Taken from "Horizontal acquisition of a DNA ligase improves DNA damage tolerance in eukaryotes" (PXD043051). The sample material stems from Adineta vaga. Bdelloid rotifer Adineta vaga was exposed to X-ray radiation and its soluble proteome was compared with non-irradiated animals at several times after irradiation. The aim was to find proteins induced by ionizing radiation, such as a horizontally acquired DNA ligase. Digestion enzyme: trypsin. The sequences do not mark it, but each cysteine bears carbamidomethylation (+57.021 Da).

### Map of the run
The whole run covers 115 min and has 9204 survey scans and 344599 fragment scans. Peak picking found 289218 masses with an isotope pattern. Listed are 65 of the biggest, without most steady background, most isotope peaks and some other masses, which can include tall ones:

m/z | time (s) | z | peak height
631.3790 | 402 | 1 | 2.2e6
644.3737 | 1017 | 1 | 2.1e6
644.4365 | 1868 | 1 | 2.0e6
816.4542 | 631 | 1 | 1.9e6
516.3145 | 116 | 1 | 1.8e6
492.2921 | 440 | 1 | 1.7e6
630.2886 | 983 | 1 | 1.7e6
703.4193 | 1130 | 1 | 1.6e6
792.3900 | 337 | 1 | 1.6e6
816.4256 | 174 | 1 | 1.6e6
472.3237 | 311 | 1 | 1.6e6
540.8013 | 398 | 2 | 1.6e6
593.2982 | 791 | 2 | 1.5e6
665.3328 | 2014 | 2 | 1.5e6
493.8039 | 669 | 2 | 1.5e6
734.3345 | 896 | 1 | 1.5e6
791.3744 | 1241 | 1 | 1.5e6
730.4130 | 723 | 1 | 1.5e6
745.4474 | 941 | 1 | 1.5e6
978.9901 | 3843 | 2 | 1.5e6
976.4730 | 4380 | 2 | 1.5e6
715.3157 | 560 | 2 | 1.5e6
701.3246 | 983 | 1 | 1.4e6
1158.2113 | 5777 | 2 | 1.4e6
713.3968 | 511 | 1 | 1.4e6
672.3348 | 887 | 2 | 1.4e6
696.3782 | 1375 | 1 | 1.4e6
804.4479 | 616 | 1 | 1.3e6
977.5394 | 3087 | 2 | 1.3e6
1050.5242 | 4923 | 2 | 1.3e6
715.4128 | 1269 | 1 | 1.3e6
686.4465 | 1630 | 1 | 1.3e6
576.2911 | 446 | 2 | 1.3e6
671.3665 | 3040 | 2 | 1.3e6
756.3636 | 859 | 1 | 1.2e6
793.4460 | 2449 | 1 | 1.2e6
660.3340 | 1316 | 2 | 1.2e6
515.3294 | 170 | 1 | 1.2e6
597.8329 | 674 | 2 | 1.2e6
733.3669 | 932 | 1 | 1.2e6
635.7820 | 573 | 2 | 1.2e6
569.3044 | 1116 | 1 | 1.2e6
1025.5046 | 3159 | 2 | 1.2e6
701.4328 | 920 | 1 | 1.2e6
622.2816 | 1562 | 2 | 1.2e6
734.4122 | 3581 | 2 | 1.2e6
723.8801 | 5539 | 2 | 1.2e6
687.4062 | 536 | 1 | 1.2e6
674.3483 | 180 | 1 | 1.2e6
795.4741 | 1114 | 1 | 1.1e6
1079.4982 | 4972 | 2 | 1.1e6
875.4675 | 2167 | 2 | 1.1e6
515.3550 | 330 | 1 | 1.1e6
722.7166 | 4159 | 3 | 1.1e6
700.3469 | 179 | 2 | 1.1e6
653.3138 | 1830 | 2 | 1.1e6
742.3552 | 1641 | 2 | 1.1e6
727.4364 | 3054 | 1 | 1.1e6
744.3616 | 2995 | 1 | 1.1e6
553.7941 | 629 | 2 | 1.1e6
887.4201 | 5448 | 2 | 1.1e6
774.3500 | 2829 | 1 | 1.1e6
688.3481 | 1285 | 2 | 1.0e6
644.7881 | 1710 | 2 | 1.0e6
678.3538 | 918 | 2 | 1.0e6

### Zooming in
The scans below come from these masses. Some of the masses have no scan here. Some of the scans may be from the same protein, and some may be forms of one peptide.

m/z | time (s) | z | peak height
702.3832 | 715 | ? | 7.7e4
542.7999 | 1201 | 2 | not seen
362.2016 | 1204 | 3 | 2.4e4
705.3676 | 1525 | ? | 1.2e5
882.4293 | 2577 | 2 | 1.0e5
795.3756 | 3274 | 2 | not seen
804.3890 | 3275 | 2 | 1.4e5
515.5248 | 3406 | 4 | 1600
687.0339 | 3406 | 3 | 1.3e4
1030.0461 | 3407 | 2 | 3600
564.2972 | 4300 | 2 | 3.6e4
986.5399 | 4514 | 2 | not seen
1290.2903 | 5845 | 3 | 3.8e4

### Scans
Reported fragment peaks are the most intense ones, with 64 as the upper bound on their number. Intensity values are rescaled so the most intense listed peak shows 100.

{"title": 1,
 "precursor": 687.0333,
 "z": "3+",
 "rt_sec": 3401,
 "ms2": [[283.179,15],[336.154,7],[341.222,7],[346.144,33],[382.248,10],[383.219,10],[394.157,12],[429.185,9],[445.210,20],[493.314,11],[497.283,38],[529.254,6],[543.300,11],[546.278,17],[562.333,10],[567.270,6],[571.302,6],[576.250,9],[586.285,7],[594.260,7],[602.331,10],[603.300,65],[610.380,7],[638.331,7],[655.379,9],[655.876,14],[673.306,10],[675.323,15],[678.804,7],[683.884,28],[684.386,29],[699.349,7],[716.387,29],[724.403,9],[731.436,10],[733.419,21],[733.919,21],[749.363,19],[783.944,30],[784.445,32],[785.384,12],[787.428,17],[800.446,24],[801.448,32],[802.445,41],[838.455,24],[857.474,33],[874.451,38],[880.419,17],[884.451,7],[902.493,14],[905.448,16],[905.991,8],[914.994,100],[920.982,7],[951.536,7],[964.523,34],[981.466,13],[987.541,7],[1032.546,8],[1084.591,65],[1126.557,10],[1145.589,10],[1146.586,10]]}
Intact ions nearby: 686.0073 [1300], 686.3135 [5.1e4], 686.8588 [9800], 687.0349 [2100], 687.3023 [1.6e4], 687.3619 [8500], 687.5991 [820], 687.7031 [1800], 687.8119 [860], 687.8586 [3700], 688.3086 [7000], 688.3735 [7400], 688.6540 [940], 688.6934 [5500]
Ranked matches:
1. ATVDFSAGPKPISALGYHAR via the M+1 peak [99%]
Protein: Autocrine proliferation repressor A-like (EDS130_LOCUS1064, A0A813MZD3, Adineta ricciae)
Fragment annotation: y10 (1084.591), y5 (603.300), y8 (874.451), y13^2+i (684.386), y6 (716.387), y13^2 (683.884), y4 (546.278), y7 (787.428), internal-GPK (283.179), y12^2+i (655.876), y3 (383.219), y12^2 (655.379), y5-17 (586.285), y9 (987.541), y6-17 (699.349), y4-17 (529.254)

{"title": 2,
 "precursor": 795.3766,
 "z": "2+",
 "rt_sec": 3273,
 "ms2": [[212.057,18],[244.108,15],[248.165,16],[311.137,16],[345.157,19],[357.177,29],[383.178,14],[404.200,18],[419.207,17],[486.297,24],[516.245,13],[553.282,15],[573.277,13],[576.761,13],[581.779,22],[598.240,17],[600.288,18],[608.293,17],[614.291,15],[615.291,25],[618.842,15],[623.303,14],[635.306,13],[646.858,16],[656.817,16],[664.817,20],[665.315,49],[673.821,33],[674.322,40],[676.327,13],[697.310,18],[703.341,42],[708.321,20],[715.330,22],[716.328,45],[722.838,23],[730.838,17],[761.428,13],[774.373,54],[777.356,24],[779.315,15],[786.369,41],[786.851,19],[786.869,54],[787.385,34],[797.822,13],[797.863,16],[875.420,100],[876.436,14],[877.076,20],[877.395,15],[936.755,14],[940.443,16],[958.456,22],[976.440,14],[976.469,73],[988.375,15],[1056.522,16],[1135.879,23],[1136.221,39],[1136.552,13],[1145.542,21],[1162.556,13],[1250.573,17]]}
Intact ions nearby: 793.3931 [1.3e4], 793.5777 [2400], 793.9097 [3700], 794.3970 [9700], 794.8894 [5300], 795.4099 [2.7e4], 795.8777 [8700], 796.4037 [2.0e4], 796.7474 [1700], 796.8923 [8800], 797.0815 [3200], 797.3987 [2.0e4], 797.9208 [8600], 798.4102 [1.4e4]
Ranked matches: no reliable match

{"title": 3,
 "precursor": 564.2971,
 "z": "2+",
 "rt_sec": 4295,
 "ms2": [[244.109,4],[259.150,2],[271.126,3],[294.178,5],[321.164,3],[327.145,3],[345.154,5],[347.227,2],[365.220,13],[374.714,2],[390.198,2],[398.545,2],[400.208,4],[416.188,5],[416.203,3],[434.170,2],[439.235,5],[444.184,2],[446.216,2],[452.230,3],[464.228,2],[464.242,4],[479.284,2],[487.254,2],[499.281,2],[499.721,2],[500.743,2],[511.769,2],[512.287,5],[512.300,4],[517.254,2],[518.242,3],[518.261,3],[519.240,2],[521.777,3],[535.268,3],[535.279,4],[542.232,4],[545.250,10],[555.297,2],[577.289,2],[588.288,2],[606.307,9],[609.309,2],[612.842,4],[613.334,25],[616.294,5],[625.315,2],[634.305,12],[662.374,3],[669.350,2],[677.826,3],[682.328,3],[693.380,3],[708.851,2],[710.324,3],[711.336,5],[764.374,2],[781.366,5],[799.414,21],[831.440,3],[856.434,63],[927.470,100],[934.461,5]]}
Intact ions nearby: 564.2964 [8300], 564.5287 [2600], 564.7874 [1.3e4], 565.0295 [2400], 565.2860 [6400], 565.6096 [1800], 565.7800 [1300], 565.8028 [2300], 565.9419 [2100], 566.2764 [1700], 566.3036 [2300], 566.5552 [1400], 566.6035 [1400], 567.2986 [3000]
Ranked matches:
1. SLAGWTFAFK [99%]
Protein: Autocrine proliferation repressor A-like (EDS130_LOCUS1064, A0A813MZD3, Adineta ricciae)
Fragment annotation: y8 (927.470), y7 (856.434), y5 (613.334), y6 (799.414), y3 (365.220), internal-GWT (345.154), y2 (294.178), y4 (512.287), y6^2 (400.208), internal-GW (244.109), y8^2 (464.242), internal-GWT-18 (327.145), precursor-18^2 (555.297), y9-18^2 (511.769)

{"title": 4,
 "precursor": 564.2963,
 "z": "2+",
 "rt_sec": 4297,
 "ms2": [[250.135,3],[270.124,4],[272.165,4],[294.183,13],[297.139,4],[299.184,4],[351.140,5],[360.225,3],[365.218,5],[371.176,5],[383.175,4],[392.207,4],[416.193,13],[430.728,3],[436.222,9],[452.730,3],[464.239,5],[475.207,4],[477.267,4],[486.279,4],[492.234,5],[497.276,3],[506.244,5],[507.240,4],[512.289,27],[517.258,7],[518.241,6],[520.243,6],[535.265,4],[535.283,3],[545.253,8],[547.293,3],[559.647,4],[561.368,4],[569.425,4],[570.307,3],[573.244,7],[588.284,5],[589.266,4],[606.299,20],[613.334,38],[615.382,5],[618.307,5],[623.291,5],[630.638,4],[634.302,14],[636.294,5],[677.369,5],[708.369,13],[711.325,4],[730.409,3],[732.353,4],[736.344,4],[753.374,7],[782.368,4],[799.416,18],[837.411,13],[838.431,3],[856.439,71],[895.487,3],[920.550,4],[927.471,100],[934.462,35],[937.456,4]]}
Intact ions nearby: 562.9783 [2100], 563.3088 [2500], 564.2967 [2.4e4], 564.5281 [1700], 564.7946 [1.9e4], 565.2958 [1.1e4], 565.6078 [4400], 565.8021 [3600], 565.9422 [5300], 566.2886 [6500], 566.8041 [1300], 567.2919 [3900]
Same precursor as scan 3 and at about the same time. Shared peaks include scan 3's y2, y3, y4, y5, y6, y7, y8 and y8^2.
Ranked matches:
1. SLAGWTFAFK [99%]
Protein: Autocrine proliferation repressor A-like (EDS130_LOCUS1064, A0A813MZD3, Adineta ricciae)
Fragment annotation: y8 (927.471), y7 (856.439), y5 (613.334), y4 (512.289), y6 (799.416), y2 (294.183), internal-AGWT (416.193), y3 (365.218), internal-WTFA (506.244), y8^2 (464.239), b3 (272.165), y7-18 (838.431)

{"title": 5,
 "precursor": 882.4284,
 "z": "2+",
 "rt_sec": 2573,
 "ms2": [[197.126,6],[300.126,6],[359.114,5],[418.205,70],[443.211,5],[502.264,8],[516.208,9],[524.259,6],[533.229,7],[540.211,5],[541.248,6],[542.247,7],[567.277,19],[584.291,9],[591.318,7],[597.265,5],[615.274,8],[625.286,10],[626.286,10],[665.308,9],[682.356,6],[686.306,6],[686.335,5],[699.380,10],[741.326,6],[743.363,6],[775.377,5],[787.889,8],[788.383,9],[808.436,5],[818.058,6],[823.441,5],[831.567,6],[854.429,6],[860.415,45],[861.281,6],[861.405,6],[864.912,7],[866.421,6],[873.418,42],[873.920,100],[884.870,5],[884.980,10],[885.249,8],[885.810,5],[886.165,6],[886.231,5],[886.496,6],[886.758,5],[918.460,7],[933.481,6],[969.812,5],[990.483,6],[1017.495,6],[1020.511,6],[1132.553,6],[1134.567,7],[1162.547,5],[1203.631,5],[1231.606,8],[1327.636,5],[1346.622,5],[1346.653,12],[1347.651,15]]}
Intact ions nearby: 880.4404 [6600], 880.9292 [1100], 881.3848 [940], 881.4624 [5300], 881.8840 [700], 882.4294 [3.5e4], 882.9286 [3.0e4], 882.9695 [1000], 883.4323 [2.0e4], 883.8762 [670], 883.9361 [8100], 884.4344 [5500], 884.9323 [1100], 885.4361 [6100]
Ranked matches:
1. RGWTTWTTAAVDNER [90%]
Protein: Autocrine proliferation repressor A-like (EDS130_LOCUS1064, A0A813MZD3, Adineta ricciae)
Fragment annotation: precursor-17^2 (873.920), y3 (418.205), precursor-18^2 (873.418), b12+i (1347.651), b12 (1346.653), b6 (788.383), y4-17 (516.208), b12-17^2 (665.308), b5-18 (584.291), y5-17 (615.274), b11 (1231.606), y4 (533.229), b10 (1132.553), b8 (990.483), y6-17 (686.306), y10 (1162.547), a11 (1203.631), y12-18 (1346.622)

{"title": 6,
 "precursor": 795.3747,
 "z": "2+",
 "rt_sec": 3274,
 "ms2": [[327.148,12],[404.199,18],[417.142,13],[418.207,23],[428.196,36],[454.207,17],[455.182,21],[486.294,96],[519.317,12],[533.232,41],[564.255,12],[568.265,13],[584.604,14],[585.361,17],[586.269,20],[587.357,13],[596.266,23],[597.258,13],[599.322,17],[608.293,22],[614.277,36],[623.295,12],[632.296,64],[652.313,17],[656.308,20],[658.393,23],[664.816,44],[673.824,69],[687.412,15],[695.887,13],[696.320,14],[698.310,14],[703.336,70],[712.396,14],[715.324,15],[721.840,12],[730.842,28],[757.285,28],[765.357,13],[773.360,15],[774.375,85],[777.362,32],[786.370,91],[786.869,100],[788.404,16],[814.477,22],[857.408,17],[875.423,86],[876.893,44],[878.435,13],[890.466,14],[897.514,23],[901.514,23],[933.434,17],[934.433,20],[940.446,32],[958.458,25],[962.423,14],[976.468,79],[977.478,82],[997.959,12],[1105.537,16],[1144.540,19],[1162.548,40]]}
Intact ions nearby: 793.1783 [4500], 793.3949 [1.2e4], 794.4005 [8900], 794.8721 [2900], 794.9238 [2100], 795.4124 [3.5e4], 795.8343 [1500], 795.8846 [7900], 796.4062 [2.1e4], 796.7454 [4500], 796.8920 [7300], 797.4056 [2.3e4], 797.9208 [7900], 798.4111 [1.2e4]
Against scan 5, the neutral mass is about 174.11 Da lighter. The peaks in common include that scan's y3, y4 and y10. Shifted by that mass: scan 5's b6 to 614.277 (b5 here), b10 to 958.458 (b9 here).
Ranked matches:
1. GWTT[Dehydrated]WTTAAVDNER [55%]
2. GWT[Dehydrated]TWTTAAVDNER [30%]
The peaks do not settle the modification site.
Protein: Autocrine proliferation repressor A-like (EDS130_LOCUS1064, A0A813MZD3, Adineta ricciae)
Fragment annotation (first sequence): precursor-17^2 (786.869), precursor-18^2 (786.370), y8 (875.423), y7 (774.375), y9+i (977.478), y9 (976.468), y6 (703.336), y12^2 (673.824), y5 (632.296), y12-18^2 (664.816), y4 (533.232), y10 (1162.548), b4 (428.196), b5 (614.277), b9-18 (940.446), b9 (958.458), y3 (418.207), b5-18 (596.266), y10-18 (1144.540), y8-18 (857.408), b6 (715.324), b3-18 (327.148), y11^2 (623.295)

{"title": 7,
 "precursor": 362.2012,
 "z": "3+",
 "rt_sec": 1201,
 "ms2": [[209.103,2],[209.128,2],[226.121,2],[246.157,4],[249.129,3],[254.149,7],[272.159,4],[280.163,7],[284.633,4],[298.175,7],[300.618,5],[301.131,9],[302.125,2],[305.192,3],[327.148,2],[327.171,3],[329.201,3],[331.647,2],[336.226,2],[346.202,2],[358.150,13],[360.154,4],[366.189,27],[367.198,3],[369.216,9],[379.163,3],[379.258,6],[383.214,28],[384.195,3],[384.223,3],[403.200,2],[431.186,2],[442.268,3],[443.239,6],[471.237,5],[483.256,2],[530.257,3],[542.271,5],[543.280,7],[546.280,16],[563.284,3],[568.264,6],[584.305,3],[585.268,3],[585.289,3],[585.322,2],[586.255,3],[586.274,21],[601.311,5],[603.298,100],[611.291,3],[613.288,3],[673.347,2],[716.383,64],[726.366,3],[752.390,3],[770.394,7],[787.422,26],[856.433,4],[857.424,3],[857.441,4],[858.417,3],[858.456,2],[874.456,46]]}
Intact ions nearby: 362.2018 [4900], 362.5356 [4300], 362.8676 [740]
Ranked matches:
1. PISALGYHAR [99%]
Protein: Autocrine proliferation repressor A-like (EDS130_LOCUS1064, A0A813MZD3, Adineta ricciae)
Fragment annotation: y5 (603.298), y6 (716.383), y8 (874.456), y3 (383.214), y3-17 (366.189), y7 (787.422), y5-17 (586.274), y4 (546.280), internal-GYH (358.150), internal-YH (301.131), b4 (369.216), internal-ISA-18 (254.149), y7-17 (770.394), b3-18 (280.163), b3 (298.175), internal-LGYH (471.237), y2 (246.157), internal-ISA (272.159), y8-18 (856.433), y8-17 (857.424), internal-HA (209.103)

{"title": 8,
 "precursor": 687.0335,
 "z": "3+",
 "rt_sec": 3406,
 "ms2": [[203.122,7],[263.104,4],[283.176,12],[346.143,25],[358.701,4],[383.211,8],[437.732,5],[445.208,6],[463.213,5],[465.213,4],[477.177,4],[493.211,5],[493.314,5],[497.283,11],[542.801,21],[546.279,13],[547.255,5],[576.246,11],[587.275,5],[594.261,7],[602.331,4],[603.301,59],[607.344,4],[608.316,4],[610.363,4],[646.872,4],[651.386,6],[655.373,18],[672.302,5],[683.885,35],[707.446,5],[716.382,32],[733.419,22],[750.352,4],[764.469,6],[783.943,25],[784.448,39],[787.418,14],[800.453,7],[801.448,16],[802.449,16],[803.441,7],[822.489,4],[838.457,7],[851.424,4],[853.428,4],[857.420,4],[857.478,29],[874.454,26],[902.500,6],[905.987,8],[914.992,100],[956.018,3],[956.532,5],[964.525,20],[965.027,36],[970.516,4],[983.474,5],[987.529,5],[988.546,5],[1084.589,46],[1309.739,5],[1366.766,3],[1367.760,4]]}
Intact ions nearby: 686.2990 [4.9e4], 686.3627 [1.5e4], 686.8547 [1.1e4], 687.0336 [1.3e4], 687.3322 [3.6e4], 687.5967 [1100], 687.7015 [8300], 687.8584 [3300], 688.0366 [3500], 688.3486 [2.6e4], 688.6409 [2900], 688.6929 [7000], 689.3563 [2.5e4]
Ranked matches:
1. ATVDFSAGPKPISALGYHAR via the M+1 peak [99%]
Protein: Autocrine proliferation repressor A-like (EDS130_LOCUS1064, A0A813MZD3, Adineta ricciae)
Fragment annotation: y5 (603.301), y10 (1084.589), y13^2 (683.885), y6 (716.382), y8 (874.454), y10^2 (542.801), y12^2 (655.373), y7 (787.418), y4 (546.279), internal-GPK (283.176), y3 (383.211), y8^2 (437.732), y9 (987.529), y12 (1309.739), y13+i (1367.760), y8-17 (857.420), y9-17 (970.516), y6^2 (358.701), y13 (1366.766)

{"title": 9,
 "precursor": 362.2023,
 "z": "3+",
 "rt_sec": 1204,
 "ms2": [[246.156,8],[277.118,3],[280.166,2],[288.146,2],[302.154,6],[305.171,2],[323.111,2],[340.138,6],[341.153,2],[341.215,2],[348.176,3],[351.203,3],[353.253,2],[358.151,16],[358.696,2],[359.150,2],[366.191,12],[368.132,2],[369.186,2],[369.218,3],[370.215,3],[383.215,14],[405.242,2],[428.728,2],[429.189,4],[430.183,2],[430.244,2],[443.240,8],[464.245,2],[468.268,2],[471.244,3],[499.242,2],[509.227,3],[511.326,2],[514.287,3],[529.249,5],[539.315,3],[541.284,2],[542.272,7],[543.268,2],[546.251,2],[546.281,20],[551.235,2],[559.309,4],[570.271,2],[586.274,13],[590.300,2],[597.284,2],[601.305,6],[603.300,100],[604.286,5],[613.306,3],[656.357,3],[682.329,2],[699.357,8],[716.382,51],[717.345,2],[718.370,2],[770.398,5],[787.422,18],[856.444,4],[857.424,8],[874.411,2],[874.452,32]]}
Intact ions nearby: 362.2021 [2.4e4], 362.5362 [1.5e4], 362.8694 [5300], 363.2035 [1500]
Same precursor as scan 7 and at about the same time. Recurring here: that scan's y2, y3, y4, y5, y6, y7 and y8.
Ranked matches:
1. PISALGYHAR [99%]
Protein: Autocrine proliferation repressor A-like (EDS130_LOCUS1064, A0A813MZD3, Adineta ricciae)
Fragment annotation: y5 (603.300), y6 (716.382), y8 (874.452), y4 (546.281), y7 (787.422), internal-GYH (358.151), y3 (383.215), y5-17 (586.274), y3-17 (366.191), y2 (246.156), y6-17 (699.357), y8-17 (857.424), y5^2 (302.154), y7-17 (770.398), y4-17 (529.249), internal-GYHA (429.189), y8-18 (856.444), b4-18 (351.203), b6 (539.315), y8-18^2 (428.728), a6 (511.326), b3-18 (280.166), y6^2 (358.696)

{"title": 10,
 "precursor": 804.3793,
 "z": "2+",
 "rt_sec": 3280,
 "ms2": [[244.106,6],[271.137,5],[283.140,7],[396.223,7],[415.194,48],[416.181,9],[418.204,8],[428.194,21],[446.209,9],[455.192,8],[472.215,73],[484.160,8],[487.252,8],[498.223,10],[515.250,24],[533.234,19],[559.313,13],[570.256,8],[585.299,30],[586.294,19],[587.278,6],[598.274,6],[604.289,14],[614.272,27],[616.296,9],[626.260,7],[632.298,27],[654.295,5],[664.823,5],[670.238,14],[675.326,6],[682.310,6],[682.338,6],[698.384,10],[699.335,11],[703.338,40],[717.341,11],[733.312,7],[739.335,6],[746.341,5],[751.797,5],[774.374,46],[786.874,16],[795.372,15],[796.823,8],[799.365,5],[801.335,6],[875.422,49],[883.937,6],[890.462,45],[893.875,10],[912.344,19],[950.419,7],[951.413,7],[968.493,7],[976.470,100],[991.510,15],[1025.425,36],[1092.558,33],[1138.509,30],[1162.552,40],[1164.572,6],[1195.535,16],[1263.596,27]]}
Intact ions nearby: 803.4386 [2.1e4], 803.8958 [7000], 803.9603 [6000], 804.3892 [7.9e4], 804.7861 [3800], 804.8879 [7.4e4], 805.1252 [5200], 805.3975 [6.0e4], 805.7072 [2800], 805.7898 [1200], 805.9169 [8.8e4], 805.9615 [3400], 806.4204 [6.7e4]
Relative to scan 5, this peptide measures about 156.10 Da lighter. Recurring here: that scan's y3, y4 and y10.
Ranked matches:
1. GWTTWTTAAVDNER [99%]
Protein: Autocrine proliferation repressor A-like (EDS130_LOCUS1064, A0A813MZD3, Adineta ricciae)
Fragment annotation: y8 (875.422), y7 (774.374), y6 (703.338), y10 (1162.552), b5-18 (614.272), y11 (1263.596), y5 (632.298), b4-18 (428.194), y4 (533.234), precursor-18^2 (795.372), b4 (446.209), y3 (418.204), b2 (244.106)

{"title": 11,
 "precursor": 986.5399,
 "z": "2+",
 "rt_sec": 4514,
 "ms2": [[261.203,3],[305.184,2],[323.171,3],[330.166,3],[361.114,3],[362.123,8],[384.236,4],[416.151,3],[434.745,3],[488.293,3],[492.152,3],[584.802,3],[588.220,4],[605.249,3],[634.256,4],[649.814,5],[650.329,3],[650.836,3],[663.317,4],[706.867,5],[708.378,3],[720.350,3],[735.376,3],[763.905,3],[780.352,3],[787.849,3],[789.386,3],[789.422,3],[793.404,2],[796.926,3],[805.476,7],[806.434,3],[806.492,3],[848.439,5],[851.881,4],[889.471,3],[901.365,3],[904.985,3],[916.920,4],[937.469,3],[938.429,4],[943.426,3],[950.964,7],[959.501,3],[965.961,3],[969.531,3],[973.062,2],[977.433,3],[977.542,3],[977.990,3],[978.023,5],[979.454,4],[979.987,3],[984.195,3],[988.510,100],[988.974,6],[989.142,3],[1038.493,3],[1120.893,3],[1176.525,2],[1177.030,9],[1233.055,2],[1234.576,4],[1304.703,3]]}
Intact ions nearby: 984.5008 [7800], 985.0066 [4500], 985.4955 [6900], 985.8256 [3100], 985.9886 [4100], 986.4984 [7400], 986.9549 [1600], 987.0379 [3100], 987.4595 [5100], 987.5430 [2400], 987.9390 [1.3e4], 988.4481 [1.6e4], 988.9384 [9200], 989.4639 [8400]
Ranked matches: no confident match

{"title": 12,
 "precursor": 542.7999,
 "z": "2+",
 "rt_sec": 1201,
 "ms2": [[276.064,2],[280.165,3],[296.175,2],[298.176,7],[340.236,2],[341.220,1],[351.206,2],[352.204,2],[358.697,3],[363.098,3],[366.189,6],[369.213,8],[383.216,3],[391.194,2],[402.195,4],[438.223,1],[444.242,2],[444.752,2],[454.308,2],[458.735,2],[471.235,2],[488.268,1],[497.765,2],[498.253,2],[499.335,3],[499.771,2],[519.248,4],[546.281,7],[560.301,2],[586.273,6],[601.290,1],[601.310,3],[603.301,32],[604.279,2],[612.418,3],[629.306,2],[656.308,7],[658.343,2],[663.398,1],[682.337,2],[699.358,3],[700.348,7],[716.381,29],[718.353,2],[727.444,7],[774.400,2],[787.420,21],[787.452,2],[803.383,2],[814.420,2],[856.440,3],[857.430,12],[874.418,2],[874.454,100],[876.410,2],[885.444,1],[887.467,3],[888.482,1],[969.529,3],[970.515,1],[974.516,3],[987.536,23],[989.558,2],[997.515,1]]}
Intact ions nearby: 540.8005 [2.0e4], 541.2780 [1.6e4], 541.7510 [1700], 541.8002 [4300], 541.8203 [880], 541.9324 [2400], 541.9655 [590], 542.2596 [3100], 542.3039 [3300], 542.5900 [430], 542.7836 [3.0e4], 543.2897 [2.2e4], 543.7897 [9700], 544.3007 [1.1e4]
The same neutral mass as scan 9, at another charge and at about the same time. Shared peaks include scan 9's y3, y4, y5, y6, y6^2, y7 and y8.
Ranked matches:
1. PISALGYHAR [99%]
Protein: Autocrine proliferation repressor A-like (EDS130_LOCUS1064, A0A813MZD3, Adineta ricciae)
Fragment annotation: y8 (874.454), y5 (603.301), y6 (716.381), y9 (987.536), y7 (787.420), y8-17 (857.430), b4 (369.213), y4 (546.281), b3 (298.176), y5-17 (586.273), y3-17 (366.189), y3 (383.216), y6-17 (699.358), b3-18 (280.165), y6^2 (358.697), y8-18 (856.440), y9-18 (969.529), b4-18 (351.206), internal-LGYH (471.235), a4 (341.220), y9-17 (970.515)

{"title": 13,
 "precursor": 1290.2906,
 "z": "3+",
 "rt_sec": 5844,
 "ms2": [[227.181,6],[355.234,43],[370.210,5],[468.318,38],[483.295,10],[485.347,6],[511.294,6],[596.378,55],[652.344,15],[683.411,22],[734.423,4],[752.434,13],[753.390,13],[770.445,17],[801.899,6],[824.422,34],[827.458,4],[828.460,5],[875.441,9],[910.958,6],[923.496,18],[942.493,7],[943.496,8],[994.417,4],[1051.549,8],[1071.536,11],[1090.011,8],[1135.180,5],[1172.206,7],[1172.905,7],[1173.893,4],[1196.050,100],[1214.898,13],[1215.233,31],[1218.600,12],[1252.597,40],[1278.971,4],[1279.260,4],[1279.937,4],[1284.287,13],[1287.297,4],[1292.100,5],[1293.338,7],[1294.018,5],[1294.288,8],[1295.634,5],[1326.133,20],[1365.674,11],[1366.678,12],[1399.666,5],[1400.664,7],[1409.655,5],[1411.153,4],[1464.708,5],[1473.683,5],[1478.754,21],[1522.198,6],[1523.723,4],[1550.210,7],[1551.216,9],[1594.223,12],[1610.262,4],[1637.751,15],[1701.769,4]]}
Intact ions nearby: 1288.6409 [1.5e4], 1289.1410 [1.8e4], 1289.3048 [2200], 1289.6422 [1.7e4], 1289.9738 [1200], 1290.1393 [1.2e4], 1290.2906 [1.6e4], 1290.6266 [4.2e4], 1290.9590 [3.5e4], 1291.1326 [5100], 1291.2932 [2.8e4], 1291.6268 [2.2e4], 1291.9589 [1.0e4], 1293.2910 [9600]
Ranked matches:
1. ILQIQSSGDEFFLPDNEDAFWHDLQVATGGSYIR [99%]
Protein: Autocrine proliferation repressor A-like (EDS130_LOCUS1064, A0A813MZD3, Adineta ricciae)
Fragment annotation: y21^2 (1196.050), b5 (596.378), b3 (355.234), y22^2 (1252.597), b4 (468.318), y8 (824.422), y32^3+i (1215.233), b6 (683.411), b13 (1478.754), y23^2 (1326.133), y9 (923.496), b7 (770.445), y6 (652.344), y7 (753.390), precursor-18^3 (1284.287), b7-18 (752.434), y32^3 (1214.898), b11 (1218.600), b12+i (1366.678), b12 (1365.674), b10 (1071.536), internal-LQIQ (483.295), y15^2 (875.441), b9+i (943.496), y10 (1051.549), y19^2 (1090.011), b9 (942.493), y27^2 (1550.210), y31^3 (1172.206), y14^2 (801.899), y16^2 (910.958), internal-QIQ (370.210), b24^2 (1409.655), y24^2 (1399.666), b25^2 (1473.683), b8 (827.458)

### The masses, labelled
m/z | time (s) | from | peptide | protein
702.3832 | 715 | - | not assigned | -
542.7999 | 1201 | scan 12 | PISALGYHAR | Autocrine proliferation repressor A-like (A0A813MZD3)
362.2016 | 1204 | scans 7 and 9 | PISALGYHAR | Autocrine proliferation repressor A-like (A0A813MZD3)
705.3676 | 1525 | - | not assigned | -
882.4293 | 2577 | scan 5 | RGWTTWTTAAVDNER | Autocrine proliferation repressor A-like (A0A813MZD3)
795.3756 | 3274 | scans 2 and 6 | GWTT[Dehydrated]WTTAAVDNER (site uncertain) | Autocrine proliferation repressor A-like (A0A813MZD3)
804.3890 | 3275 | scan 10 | GWTTWTTAAVDNER | Autocrine proliferation repressor A-like (A0A813MZD3)
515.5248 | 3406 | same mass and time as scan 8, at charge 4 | ATVDFSAGPKPISALGYHAR via the M+1 peak | Autocrine proliferation repressor A-like (A0A813MZD3)
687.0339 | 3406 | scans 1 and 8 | ATVDFSAGPKPISALGYHAR via the M+1 peak | Autocrine proliferation repressor A-like (A0A813MZD3)
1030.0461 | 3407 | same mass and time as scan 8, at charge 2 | ATVDFSAGPKPISALGYHAR via the M+1 peak | Autocrine proliferation repressor A-like (A0A813MZD3)
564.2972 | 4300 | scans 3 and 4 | SLAGWTFAFK | Autocrine proliferation repressor A-like (A0A813MZD3)
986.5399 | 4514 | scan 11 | not assigned | -
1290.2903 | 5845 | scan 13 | ILQIQSSGDEFFLPDNEDAFWHDLQVATGGSYIR | Autocrine proliferation repressor A-like (A0A813MZD3)

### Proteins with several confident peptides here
- Scans 1, 3, 4, 5, 6, 7, 8, 9, 10, 12 and 13: 6 peptides of Autocrine proliferation repressor A-like (EDS130_LOCUS1064, A0A813MZD3, Adineta ricciae). These scans cover residues 213-227, 251-260, 297-330 and 381-400 of its 502 residues.